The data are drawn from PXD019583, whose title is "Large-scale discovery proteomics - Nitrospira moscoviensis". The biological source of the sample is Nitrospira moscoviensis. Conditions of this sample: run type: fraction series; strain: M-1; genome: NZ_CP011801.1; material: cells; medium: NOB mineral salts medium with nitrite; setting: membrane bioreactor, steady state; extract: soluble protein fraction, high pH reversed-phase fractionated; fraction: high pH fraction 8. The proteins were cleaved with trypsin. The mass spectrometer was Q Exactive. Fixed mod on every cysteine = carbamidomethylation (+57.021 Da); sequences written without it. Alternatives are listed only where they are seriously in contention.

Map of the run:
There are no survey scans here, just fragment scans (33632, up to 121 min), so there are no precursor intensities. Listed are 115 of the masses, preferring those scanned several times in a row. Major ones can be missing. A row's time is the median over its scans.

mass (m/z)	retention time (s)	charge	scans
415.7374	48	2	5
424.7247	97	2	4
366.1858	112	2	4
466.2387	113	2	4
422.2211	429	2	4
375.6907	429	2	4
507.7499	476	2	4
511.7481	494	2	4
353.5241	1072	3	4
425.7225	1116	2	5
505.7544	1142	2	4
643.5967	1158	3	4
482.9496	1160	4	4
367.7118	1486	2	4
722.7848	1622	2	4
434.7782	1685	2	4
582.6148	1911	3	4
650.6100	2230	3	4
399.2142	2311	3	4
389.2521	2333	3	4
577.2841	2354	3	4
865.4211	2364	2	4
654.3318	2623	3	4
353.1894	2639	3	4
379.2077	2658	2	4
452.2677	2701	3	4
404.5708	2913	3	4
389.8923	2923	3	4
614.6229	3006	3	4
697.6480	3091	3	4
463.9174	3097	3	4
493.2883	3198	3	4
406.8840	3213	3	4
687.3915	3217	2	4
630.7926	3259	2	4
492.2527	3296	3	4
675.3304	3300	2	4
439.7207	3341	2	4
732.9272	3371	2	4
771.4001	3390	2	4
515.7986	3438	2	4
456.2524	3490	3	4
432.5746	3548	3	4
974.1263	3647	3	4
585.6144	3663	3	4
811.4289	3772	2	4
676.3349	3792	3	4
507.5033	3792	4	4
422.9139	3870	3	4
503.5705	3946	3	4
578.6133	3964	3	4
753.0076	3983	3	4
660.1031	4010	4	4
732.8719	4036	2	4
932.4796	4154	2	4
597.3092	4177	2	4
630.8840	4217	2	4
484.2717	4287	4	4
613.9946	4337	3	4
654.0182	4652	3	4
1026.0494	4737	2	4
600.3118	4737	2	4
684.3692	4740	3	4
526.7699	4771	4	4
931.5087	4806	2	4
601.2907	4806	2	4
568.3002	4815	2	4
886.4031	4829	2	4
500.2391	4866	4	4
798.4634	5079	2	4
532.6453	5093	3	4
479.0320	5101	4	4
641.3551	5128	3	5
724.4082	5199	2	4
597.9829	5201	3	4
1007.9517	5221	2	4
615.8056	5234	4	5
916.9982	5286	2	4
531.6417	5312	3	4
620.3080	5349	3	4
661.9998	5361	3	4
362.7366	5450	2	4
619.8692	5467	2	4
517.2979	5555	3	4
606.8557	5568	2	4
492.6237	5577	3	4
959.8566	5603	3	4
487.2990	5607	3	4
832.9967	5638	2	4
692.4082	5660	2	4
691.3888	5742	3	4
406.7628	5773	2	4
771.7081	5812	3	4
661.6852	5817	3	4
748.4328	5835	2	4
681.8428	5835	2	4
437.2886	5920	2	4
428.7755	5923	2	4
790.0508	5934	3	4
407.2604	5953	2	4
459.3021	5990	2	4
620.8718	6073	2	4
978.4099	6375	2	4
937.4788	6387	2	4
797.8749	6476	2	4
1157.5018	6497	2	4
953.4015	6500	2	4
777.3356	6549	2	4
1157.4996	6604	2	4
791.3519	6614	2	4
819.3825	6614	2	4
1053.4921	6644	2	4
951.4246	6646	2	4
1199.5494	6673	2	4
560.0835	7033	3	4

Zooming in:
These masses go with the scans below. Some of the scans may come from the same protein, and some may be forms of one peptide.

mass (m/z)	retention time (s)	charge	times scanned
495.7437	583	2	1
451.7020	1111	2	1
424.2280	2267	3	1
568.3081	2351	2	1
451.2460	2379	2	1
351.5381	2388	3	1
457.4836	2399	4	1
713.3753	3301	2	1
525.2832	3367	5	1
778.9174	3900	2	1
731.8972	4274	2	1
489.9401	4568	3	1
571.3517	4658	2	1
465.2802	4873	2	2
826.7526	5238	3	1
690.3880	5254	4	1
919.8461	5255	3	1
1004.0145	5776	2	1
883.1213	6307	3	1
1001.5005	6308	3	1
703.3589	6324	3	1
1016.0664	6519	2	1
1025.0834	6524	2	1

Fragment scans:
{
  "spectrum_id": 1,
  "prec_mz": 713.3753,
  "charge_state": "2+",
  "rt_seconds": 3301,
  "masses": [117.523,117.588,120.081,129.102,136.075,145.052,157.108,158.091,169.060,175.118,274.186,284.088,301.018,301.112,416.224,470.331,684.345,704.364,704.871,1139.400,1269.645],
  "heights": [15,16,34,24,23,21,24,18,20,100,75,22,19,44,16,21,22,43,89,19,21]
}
Potential peptides: unidentified

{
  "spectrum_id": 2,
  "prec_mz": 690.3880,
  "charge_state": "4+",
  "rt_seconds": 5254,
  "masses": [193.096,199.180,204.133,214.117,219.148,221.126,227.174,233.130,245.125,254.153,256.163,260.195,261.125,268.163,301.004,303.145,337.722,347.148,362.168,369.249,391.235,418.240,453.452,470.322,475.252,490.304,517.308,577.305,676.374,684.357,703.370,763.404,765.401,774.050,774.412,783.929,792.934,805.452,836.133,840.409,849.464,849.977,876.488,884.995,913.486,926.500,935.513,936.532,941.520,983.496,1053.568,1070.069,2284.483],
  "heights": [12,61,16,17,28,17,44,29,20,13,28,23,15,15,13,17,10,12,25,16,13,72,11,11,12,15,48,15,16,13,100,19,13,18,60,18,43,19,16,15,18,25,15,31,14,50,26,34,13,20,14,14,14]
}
Potential peptides: {"ALALLHQEPARPWTIATLAGEVGVSR via the M+2 peak": "fairly confident"}
Protein: Transcriptional regulator, AraC family (NITMOv2_1714, A0A0K2GB84)
Peak annotations:
y4 418.240
y5 517.308
y7 703.370
y8 774.412
b3 256.163
b4 369.249
b8 876.488
b14²⁺ 792.934
b16²⁺ 884.995
b17²⁺ 935.513
y2-NH3 245.125
b14-H2O²⁺ 783.929
internal LL-CO 199.180
internal LL 227.174

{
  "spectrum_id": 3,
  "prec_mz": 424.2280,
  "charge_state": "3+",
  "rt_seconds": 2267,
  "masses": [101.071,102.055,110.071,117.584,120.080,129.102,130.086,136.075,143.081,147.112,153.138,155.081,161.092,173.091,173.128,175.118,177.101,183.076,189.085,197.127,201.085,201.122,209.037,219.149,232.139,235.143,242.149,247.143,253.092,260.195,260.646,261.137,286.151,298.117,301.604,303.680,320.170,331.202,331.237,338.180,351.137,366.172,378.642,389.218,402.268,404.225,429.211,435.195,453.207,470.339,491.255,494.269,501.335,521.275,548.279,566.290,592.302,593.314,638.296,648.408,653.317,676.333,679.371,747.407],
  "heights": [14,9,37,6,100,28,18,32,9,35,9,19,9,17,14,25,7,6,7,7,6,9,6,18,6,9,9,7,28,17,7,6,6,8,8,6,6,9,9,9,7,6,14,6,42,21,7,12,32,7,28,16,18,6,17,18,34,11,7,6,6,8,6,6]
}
Potential peptides: {"SIHDLITSTQR": "confident"}
Protein: Toluene transporter subunit: ATP-binding component of ABC superfamily (yrbF, A0A0K2G874)
Peak annotations:
y1 175.118
y3 404.225
y4 491.255
y5 592.302
b2 201.122
b3 338.180
b4 453.207
b5 566.290
b6 679.371
y2-NH3 286.151
b3-H2O 320.170
b4-H2O 435.195
b5-H2O 548.279
a2 173.128
internal IHD 366.172
imm Q 101.071
imm H 110.071

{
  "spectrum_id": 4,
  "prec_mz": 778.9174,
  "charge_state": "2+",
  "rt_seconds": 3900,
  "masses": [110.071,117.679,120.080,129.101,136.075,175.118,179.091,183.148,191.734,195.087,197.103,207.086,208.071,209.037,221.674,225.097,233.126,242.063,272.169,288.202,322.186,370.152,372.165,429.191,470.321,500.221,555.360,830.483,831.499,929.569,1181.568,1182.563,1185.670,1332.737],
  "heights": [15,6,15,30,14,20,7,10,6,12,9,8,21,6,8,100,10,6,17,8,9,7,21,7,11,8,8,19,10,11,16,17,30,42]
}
Potential peptides: {"SHFGAQVFQAVIPR": "confident"}
Protein: Sporulation initiation inhibitor protein soj (soj, A0A0K2G784)
Peak annotations:
y1 175.118
y2 272.169
y5 555.360
y7 830.483
y11 1185.670
y12 1332.737
b2 225.097
b3 372.165
b4 429.191
b5 500.221
b2-H2O 207.086
a2 197.103
imm H 110.071
imm F 120.080

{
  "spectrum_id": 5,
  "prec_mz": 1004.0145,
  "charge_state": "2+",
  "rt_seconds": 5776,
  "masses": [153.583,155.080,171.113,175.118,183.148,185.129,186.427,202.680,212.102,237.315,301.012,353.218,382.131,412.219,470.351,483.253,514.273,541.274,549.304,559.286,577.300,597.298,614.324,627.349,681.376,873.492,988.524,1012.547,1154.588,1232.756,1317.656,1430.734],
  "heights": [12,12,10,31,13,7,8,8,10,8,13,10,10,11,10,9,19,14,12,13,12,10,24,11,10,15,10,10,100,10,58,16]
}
Potential peptides: {"IGATSFIYPSGWLPNVER": "fairly confident"}
Protein: Putative Xylose isomerase domain protein TIM barrel (NITMOv2_1605, A0A0K2GAY9)
Peak annotations:
y1 175.118
y5 614.324
y10 1154.588
y11 1317.656
y12 1430.734
b2 171.113
b6 577.300
y5-NH3 597.298
b5-H2O 412.219
b6-H2O 559.286
a6 549.304
internal PN 212.102
internal PSGWL 541.274

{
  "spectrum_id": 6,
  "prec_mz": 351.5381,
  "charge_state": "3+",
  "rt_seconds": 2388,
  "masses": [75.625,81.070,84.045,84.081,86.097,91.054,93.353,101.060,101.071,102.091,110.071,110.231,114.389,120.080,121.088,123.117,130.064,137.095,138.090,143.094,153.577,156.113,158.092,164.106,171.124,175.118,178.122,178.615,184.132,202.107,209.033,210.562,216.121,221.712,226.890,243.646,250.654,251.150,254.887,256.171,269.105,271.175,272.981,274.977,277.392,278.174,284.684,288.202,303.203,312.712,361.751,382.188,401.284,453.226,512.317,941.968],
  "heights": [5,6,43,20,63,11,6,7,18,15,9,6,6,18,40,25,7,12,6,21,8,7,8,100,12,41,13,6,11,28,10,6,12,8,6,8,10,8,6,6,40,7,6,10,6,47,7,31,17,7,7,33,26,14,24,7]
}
Potential peptides: {"MHLAAQLLR": "confident"}
Protein: Transcriptional regulator, AraC family (NITMOv2_1714, A0A0K2GB84)
Peak annotations:
y1 175.118
y2 288.202
y3 401.284
b2 269.105
b3 382.188
b4 453.226
y1-NH3 158.092
y2-NH3 271.175
y4-NH3 512.317
imm Q-NH3 84.045
imm L/I 86.097
imm Q 101.071
imm H 110.071

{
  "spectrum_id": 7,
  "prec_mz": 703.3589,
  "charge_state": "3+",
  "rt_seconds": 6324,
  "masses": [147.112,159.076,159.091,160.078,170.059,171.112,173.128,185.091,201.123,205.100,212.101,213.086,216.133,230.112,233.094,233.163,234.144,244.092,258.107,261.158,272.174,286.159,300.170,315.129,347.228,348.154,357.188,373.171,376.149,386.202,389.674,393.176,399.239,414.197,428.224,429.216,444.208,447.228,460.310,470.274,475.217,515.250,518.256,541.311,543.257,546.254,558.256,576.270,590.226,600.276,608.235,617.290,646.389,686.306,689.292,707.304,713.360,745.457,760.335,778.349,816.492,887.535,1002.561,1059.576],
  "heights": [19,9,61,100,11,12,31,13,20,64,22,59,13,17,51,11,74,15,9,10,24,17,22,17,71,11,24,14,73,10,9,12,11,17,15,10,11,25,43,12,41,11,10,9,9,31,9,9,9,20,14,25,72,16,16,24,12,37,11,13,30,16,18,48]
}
Potential peptides: {"MTPDYVAASLGDAAVWILSK": "confident"}
Protein: lipopolysaccharide heptosyltransferase II (gmhB, A0A0K2GGF9)
Peak annotations:
y1 147.112
y2 234.144
y3 347.228
y4 460.310
y5 646.389
y6 745.457
y7 816.492
y8 887.535
y9 1002.561
y10 1059.576
b2 233.094
b5 608.235
b6 707.304
y2-H2O 216.133
b5-H2O 590.226
b6-H2O 689.292
b7-H2O 760.335
a2 205.100
internal AS 159.076
internal VA 171.112
internal SL-CO 173.128
internal PD-CO 185.091
internal SL 201.123
internal AAS-H2O 212.101
internal PD 213.086
internal AAS 230.112
internal GDA 244.092
internal DAA 258.107
internal WI-CO 272.174
internal WI 300.170
internal GDAA 315.129
internal AVW 357.188
internal SLGD 373.171
internal PDY 376.149
internal VWI 399.239
internal AAVW 428.224
internal AVWI 470.274
internal PDYV 475.217
internal PDYVA 546.254
internal PDYVAA 617.290
imm W 159.091

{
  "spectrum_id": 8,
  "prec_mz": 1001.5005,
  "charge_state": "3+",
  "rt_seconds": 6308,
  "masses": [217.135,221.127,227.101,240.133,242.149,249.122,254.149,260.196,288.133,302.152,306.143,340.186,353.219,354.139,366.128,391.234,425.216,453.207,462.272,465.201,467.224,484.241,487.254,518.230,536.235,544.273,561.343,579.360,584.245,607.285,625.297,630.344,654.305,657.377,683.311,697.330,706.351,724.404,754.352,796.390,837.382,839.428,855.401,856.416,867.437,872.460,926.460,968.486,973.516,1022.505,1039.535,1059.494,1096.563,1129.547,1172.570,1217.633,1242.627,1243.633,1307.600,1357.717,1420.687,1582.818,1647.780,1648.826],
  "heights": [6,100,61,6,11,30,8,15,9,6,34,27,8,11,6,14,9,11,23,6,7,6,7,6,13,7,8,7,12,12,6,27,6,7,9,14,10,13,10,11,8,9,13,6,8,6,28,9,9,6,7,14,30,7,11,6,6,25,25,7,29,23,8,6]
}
Potential peptides: {"TFGFTAVMVSHEIPEIFGISDYVAMLK": "confident"}
Protein: Toluene transporter subunit: ATP-binding component of ABC superfamily (yrbF, A0A0K2G874)
Peak annotations:
y2 260.196
y3 391.234
y4 462.272
y5 561.343
y6 724.404
y7 839.428
y8 926.460
y9 1039.535
y10 1096.563
y11 1243.633
y14 1582.818
b2 249.122
b3 306.143
b4 453.207
b6 625.297
b8 855.401
b12 1307.600
b12²⁺ 654.305
b13 1420.687
b3-H2O 288.133
b6-H2O 607.285
b7-H2O 706.351
a2 221.127
a4 425.216
internal PE 227.101
internal AVM 302.152
internal EIP 340.186
internal SHE 354.139
internal SDY 366.128
internal SHEI 467.224
internal PEIF 487.254
internal PEIFG 544.273

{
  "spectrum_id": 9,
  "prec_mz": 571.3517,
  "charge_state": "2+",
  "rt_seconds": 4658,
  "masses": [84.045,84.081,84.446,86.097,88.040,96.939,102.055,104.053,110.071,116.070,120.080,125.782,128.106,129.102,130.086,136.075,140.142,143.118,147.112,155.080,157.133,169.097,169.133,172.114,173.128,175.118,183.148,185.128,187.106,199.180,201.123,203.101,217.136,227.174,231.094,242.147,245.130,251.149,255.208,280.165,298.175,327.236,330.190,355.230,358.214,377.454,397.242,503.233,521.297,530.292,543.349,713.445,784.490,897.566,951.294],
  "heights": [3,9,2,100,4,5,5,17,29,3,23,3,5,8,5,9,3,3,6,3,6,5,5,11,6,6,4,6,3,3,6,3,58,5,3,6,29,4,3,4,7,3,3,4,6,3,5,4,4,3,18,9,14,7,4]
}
Potential peptides: {"MLLAGLPSIVK": "confident"}
Protein: Transcriptional regulator, AraC family (NITMOv2_1714, A0A0K2GB84)
Peak annotations:
y1 147.112
y5 543.349
y7 713.445
y8 784.490
y9 897.566
b2 245.130
b3 358.214
y1-H2O 129.102
y1-NH3 130.086
a2 217.136
internal LA-CO 157.133
internal SI-CO 173.128
internal LA 185.128
internal LL-CO 199.180
internal SI 201.123
internal LL 227.174
internal LAG 242.147
internal LPS-H2O 280.165
internal LPS 298.175
internal LLAG 355.230
internal PSIV 397.242
imm K-NH3 84.081
imm L/I 86.097
imm M 104.053

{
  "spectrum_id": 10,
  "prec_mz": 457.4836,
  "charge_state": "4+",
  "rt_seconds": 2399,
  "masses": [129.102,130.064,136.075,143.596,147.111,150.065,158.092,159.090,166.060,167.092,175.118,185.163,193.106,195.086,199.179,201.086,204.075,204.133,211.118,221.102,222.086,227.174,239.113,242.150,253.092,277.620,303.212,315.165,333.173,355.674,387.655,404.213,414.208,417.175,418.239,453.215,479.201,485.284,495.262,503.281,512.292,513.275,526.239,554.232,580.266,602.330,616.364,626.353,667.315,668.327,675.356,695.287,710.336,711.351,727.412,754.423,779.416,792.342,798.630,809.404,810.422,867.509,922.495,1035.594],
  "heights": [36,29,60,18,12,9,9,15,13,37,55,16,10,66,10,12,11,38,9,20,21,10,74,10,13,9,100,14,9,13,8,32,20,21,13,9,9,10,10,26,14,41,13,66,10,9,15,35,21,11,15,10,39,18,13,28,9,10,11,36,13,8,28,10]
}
Potential peptides: {"THPGFDHIIVYEDKR": "confident"}
Protein: lipopolysaccharide heptosyltransferase II (gmhB, A0A0K2GGF9)
Peak annotations:
y1 175.118
y2 303.212
y3 418.239
y5²⁺ 355.674
y6 809.404
y7 922.495
b2 239.113
b7 792.342
b8²⁺ 453.215
y1-NH3 158.092
y2-NH3²⁺ 143.596
b2-H2O 221.102
a2 211.118
internal PGFD 417.175
internal PGFDH 554.232
internal PGFDHI 667.315
imm Y 136.075

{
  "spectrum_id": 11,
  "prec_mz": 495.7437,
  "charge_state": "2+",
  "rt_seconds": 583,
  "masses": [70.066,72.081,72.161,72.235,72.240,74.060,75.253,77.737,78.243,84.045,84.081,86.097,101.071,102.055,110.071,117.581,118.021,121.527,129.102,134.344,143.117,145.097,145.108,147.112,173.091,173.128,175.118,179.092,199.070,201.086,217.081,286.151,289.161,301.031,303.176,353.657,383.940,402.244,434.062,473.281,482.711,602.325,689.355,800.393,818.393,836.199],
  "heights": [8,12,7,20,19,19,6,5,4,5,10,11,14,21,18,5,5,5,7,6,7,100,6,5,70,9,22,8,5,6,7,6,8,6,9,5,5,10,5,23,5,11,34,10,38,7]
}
Potential peptides: {"TAESEAVQR": "confident"}
Protein: PIN domain-containing protein (NITMOv2_4859, A0A0K2GKS3)
Peak annotations:
y1 175.118
y2 303.176
y3 402.244
y4 473.281
y5 602.325
y6 689.355
y7 818.393
b2 173.091
y2-NH3 286.151
y7-H2O 800.393
a1 74.060
a2 145.097
internal ES-H2O 199.070
internal AE 201.086
internal ES 217.081
imm V 72.081
imm E-H2O 84.045
imm Q 101.071
imm E 102.055

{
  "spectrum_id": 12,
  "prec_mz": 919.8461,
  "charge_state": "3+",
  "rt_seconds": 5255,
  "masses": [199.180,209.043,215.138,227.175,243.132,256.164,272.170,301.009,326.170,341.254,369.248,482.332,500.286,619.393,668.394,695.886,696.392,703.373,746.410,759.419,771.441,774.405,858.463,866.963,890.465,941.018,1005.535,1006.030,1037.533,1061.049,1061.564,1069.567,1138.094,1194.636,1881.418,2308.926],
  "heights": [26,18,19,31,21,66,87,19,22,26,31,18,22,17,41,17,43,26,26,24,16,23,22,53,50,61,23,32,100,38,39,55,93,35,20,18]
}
Potential peptides: {"ALALLHQEPARPWTIATLAGEVGVSR via the M+1 peak": "fairly confident"}
Protein: Transcriptional regulator, AraC family (NITMOv2_1714, A0A0K2GB84)
Peak annotations:
y7 703.373
y8 774.405
y18²⁺ 941.018
y19²⁺ 1005.535
y20²⁺ 1069.567
y21²⁺ 1138.094
y22²⁺ 1194.636
b3 256.164
b4 369.248
b5 482.332
b6 619.393
y5-NH3 500.286
y20-NH3²⁺ 1061.049
a4 341.254
y19²⁺ 13C 1006.030

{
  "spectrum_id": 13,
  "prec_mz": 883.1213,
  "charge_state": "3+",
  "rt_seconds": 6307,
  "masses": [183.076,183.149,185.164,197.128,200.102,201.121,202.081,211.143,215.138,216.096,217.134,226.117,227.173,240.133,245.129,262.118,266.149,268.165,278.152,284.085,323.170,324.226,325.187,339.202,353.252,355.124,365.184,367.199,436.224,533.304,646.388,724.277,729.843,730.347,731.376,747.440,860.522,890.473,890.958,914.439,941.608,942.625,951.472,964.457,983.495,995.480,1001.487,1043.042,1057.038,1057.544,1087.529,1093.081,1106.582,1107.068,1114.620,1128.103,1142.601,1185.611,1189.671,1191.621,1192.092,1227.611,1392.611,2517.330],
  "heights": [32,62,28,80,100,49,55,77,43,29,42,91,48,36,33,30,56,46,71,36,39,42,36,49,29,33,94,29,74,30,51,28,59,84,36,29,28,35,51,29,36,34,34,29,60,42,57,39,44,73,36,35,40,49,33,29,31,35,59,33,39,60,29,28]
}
Potential peptides: {"PPAGPLITLLTDFGDRDWFVASMK": "confident"}
Protein: Adenosyl-chloride synthase (NITMOv2_3319, A0A0K2GGF8)
Peak annotations:
y2 278.152
y3 365.184
y4 436.224
y12²⁺ 729.843
y17²⁺ 1001.487
y21²⁺ 1191.621
b3 266.149
b4 323.170
b6 533.304
b7 646.388
b8 747.440
b9 860.522
b12 1189.671
b17²⁺ 890.473
b18²⁺ 983.495
b19²⁺ 1057.038
b20²⁺ 1106.582
b22²⁺ 1185.611
internal PAG 226.117
internal GPL 268.165
internal PLI 324.226
internal AGPL 339.202
y12²⁺ 13C 730.347
b19²⁺ 13C 1057.544

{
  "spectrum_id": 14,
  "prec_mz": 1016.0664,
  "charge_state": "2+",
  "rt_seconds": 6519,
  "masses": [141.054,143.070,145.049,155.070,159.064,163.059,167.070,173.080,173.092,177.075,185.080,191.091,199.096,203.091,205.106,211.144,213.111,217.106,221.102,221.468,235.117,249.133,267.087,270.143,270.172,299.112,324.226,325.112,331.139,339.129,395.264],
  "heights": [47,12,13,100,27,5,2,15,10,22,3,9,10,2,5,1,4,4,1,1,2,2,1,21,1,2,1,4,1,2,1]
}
Potential peptides: {"ALYVGAPLLAIGTYLMLPPG via the M+1 peak": "doubtful"}
Protein: Membrane protein (Modular protein) (NITMOv2_1980, A0A0K2GCS8), if the peptide is right
Peak annotations:
y2 173.092
y3 270.143

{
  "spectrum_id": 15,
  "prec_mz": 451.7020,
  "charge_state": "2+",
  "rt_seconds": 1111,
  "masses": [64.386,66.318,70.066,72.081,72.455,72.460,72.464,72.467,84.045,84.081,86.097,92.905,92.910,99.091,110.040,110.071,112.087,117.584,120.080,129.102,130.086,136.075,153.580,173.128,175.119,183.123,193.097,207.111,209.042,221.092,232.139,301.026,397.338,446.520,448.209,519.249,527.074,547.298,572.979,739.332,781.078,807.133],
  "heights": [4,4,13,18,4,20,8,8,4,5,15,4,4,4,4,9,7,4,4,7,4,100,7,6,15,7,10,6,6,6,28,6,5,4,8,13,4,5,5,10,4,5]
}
Potential peptides: {"YGYATDGR": "confident"}
Protein: lipopolysaccharide heptosyltransferase II (gmhB, A0A0K2GGF9)
Peak annotations:
y1 175.119
y2 232.139
y4 448.209
y5 519.249
y7 739.332
b2 221.092
a2 193.097
imm R-NH3 112.087
imm Y 136.075

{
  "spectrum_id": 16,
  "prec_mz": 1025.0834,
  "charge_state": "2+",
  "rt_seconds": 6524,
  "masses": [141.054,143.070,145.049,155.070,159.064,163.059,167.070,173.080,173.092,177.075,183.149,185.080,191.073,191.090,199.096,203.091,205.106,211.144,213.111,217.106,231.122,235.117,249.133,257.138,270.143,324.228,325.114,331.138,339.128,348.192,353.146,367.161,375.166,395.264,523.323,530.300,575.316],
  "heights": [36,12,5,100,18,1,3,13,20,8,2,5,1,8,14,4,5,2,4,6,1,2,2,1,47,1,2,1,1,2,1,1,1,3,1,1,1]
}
Potential peptides: {"ALYVGAPLLAIGTYLM[Oxidation]LPPG via the M+3 peak": "doubtful"}
Protein: Membrane protein (Modular protein) (NITMOv2_1980, A0A0K2GCS8), if the peptide is right
Peak annotations:
y2 173.092
y3 270.143
b3 348.192
b6 575.316
internal PLL 324.228
internal APLL 395.264

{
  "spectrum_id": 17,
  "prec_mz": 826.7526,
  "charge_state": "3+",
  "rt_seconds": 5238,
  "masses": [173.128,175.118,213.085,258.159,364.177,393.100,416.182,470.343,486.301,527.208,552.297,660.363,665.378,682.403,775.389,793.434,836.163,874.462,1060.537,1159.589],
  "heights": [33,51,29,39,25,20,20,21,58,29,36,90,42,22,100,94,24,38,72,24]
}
Potential peptides: {"HMIGLLQPDEGQVWVDGVEISR": "fairly confident"}
Protein: Toluene transporter subunit: ATP-binding component of ABC superfamily (yrbF, A0A0K2G874)
Peak annotations:
y1 175.118
y6 660.363
y7 775.389
y8 874.462
y9 1060.537
b5 552.297
b6 665.378
b7 793.434
b3-H2O 364.177
internal PD 213.085
internal PDEGQ 527.208

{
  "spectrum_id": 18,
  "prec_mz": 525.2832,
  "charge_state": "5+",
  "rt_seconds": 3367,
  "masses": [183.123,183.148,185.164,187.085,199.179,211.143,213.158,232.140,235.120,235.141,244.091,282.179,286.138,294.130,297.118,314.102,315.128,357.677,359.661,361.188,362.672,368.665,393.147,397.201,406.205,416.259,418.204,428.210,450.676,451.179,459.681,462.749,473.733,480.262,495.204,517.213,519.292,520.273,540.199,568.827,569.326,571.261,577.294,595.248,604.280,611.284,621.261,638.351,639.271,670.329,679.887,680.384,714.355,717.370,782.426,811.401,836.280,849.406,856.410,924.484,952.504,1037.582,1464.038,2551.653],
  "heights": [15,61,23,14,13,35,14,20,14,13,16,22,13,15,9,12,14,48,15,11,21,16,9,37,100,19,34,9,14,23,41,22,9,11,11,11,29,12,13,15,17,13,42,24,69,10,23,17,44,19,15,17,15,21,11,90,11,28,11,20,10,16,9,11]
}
Potential peptides: {"VEHDGTPLPLAAGDIVILPHGHAHR": "confident"}
Protein: Transcriptional regulator, AraC family (NITMOv2_1714, A0A0K2GB84)
Peak annotations:
y4 520.273
y5 577.294
y6 714.355
y6²⁺ 357.677
y7 811.401
y7²⁺ 406.205
y8 924.484
y8²⁺ 462.749
y9 1037.582
y9²⁺ 519.292
y10²⁺ 568.827
y15²⁺ 782.426
b6 639.271
b7²⁺ 368.665
b8 849.406
b9²⁺ 473.733
b6-H2O 621.261
b7-H2O²⁺ 359.661
internal AGD 244.091
internal PLA 282.179
internal GDI 286.138
internal AAGD 315.128
y10²⁺ 13C 569.326

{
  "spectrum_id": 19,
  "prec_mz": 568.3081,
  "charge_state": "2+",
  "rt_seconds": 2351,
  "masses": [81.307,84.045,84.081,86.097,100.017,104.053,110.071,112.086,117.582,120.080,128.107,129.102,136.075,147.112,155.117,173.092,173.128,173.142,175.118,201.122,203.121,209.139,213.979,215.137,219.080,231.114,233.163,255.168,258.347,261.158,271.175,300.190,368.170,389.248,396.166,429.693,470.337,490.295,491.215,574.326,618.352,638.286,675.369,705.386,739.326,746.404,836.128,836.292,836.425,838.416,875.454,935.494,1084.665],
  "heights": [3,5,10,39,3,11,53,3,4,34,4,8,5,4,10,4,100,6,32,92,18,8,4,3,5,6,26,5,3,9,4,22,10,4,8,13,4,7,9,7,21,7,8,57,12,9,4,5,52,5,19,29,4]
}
Potential peptides: {"SIVMSGATTIR": "confident"}
Protein: lipopolysaccharide heptosyltransferase II (gmhB, A0A0K2GGF9)
Peak annotations:
y1 175.118
y3 389.248
y4 490.295
y6 618.352
y7 705.386
y8 836.425
y9 935.494
b2 201.122
b3 300.190
y2-NH3 271.175
a2 173.128
internal AT 173.092
internal VM-CO 203.121
internal TI 215.137
internal MS 219.080
internal VM 231.114
imm L/I 86.097
imm M 104.053
imm R-NH3 112.086

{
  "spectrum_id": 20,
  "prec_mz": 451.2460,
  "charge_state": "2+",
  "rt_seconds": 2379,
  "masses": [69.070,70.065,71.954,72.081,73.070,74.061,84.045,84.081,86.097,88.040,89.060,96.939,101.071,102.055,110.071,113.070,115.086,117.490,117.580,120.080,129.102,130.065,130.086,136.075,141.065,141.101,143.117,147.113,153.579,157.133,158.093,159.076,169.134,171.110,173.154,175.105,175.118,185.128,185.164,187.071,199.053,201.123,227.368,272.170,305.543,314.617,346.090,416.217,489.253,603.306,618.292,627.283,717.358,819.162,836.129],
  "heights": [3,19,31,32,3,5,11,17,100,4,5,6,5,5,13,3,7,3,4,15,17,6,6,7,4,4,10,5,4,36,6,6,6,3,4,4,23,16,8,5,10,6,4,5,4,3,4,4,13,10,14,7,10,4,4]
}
Potential peptides: {"ALVEWQR": "confident"}
Protein: Putative Xylose isomerase domain protein TIM barrel (NITMOv2_1605, A0A0K2GAY9)
Peak annotations:
y1 175.118
y3 489.253
y4 618.292
y5 717.358
b2 185.128
y1-NH3 158.093
a2 157.133
imm V 72.081
imm E-H2O 84.045
imm L/I 86.097
imm Q 101.071
imm E 102.055

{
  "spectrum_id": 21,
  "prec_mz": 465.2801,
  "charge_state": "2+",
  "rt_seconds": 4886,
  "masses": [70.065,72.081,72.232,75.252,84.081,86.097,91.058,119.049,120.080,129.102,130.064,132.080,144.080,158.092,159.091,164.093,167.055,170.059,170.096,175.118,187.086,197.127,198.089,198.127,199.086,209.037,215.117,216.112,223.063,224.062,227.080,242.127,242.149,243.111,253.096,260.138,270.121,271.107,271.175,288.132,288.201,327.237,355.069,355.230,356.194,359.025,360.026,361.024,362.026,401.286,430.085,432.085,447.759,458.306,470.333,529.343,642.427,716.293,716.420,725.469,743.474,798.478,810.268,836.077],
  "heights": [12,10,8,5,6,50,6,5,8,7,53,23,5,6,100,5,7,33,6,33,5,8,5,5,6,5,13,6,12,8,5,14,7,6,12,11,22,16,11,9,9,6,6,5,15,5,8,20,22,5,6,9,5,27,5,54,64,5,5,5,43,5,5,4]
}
Potential peptides: {"WTLAGLLR": "confident"}
Protein: lipopolysaccharide heptosyltransferase II (gmhB, A0A0K2GGF9)
Peak annotations:
y1 175.118
y2 288.201
y3 401.286
y4 458.306
y5 529.343
y6 642.427
y7 743.474
b2 288.132
y1-NH3 158.092
y2-NH3 271.175
y7-H2O 725.469
b2-H2O 270.121
a2 260.138
internal LAG 242.149
internal LAGL 355.230
imm L/I 86.097
imm W 159.091

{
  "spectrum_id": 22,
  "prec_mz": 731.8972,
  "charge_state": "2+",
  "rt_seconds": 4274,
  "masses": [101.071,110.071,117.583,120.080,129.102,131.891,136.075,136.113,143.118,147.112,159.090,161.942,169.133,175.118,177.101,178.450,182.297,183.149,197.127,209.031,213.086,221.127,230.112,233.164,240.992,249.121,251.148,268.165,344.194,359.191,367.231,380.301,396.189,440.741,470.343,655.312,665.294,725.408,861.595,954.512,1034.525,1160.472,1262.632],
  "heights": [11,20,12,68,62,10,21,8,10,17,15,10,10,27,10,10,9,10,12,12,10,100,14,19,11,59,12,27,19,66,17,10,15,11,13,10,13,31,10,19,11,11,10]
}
Potential peptides: {"TFFLTQPVAVPDK": "confident"}
Protein: lipopolysaccharide heptosyltransferase II (gmhB, A0A0K2GGF9)
Peak annotations:
y1 147.112
y3 359.191
y7 725.408
y9 954.512
b2 249.121
b3 396.189
y1-H2O 129.102
a2 221.127
internal PV-CO 169.133
internal PV 197.127
internal PD 213.086
internal TQ 230.112
internal PVA 268.165
internal PVAV 367.231
imm Q 101.071
imm F 120.080

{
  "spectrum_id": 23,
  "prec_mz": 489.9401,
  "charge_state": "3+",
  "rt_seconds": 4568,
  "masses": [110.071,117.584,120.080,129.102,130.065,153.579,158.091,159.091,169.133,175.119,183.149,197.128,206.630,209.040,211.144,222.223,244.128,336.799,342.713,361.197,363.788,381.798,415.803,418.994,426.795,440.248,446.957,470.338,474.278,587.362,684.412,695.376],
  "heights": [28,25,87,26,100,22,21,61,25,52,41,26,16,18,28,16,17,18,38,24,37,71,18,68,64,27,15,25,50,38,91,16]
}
Potential peptides: {"KDPVWSAPLLWR": "confident"}
Protein: PIN domain-containing protein (NITMOv2_4859, A0A0K2GKS3)
Peak annotations:
y1 175.119
y2 361.197
y3 474.278
y4 587.362
y5 684.412
y5²⁺ 342.713
b2 244.128
b4 440.248
y1-NH3 158.091
imm W 159.091

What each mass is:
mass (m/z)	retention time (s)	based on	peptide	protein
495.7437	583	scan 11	TAESEAVQR	PIN domain-containing protein (A0A0K2GKS3)
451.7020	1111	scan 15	YGYATDGR	gmhB
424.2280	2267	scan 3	SIHDLITSTQR	yrbF
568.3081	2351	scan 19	SIVMSGATTIR	gmhB
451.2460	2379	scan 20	ALVEWQR	Putative Xylose isomerase domain protein TIM barrel (A0A0K2GAY9)
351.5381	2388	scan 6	MHLAAQLLR	Transcriptional regulator, AraC family (A0A0K2GB84)
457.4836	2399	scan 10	THPGFDHIIVYEDKR	gmhB
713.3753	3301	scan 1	unknown	-
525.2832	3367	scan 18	VEHDGTPLPLAAGDIVILPHGHAHR	Transcriptional regulator, AraC family (A0A0K2GB84)
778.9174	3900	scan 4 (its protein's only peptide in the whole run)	SHFGAQVFQAVIPR	soj (rests on one peptide)
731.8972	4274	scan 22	TFFLTQPVAVPDK	gmhB
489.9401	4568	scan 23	KDPVWSAPLLWR	PIN domain-containing protein (A0A0K2GKS3)
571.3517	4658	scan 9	MLLAGLPSIVK	Transcriptional regulator, AraC family (A0A0K2GB84)
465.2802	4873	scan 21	WTLAGLLR	gmhB
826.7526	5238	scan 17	HMIGLLQPDEGQVWVDGVEISR	yrbF
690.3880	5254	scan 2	ALALLHQEPARPWTIATLAGEVGVSR via the M+2 peak	Transcriptional regulator, AraC family (A0A0K2GB84)
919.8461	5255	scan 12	ALALLHQEPARPWTIATLAGEVGVSR via the M+1 peak	Transcriptional regulator, AraC family (A0A0K2GB84)
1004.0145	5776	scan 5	IGATSFIYPSGWLPNVER	Putative Xylose isomerase domain protein TIM barrel (A0A0K2GAY9)
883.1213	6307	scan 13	PPAGPLITLLTDFGDRDWFVASMK	Adenosyl-chloride synthase (A0A0K2GGF8)
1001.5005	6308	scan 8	TFGFTAVMVSHEIPEIFGISDYVAMLK	yrbF
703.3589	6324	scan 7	MTPDYVAASLGDAAVWILSK	gmhB
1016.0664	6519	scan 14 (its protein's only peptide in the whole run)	ALYVGAPLLAIGTYLMLPPG via the M+1 peak (only a guess)	Membrane protein (Modular protein) (A0A0K2GCS8), if the peptide is right (rests on one peptide)
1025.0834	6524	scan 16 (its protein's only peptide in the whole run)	ALYVGAPLLAIGTYLM[Oxidation]LPPG via the M+3 peak (only a guess)	Membrane protein (Modular protein) (A0A0K2GCS8), if the peptide is right (rests on one peptide)

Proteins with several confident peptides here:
- Scans 2, 6, 9, 12 and 18: 4 peptides of Transcriptional regulator, AraC family (NITMOv2_1714, A0A0K2GB84). These scans cover residues 63-87, 139-149, 221-246 and 270-278 of its 339 residues.
- Scans 3, 8 and 17: 3 peptides of Toluene transporter subunit: ATP-binding component of ABC superfamily (yrbF, A0A0K2G874). These scans cover residues 46-67 and 175-212 of its 252 residues.
- Scans 5 and 20: 2 peptides of Putative Xylose isomerase domain protein TIM barrel (NITMOv2_1605, A0A0K2GAY9). These scans cover residues 7-24 and 51-57 of its 261 residues.
- Scans 7, 10, 15, 19, 21 and 22: 6 peptides of lipopolysaccharide heptosyltransferase II (gmhB, A0A0K2GGF9). These scans cover residues 67-81, 90-97, 126-146, 263-273 and 551-570 of its 594 residues.
- Scans 11 and 23: 2 peptides of PIN domain-containing protein (NITMOv2_4859, A0A0K2GKS3). These scans cover residues 19-39 of its 133 residues.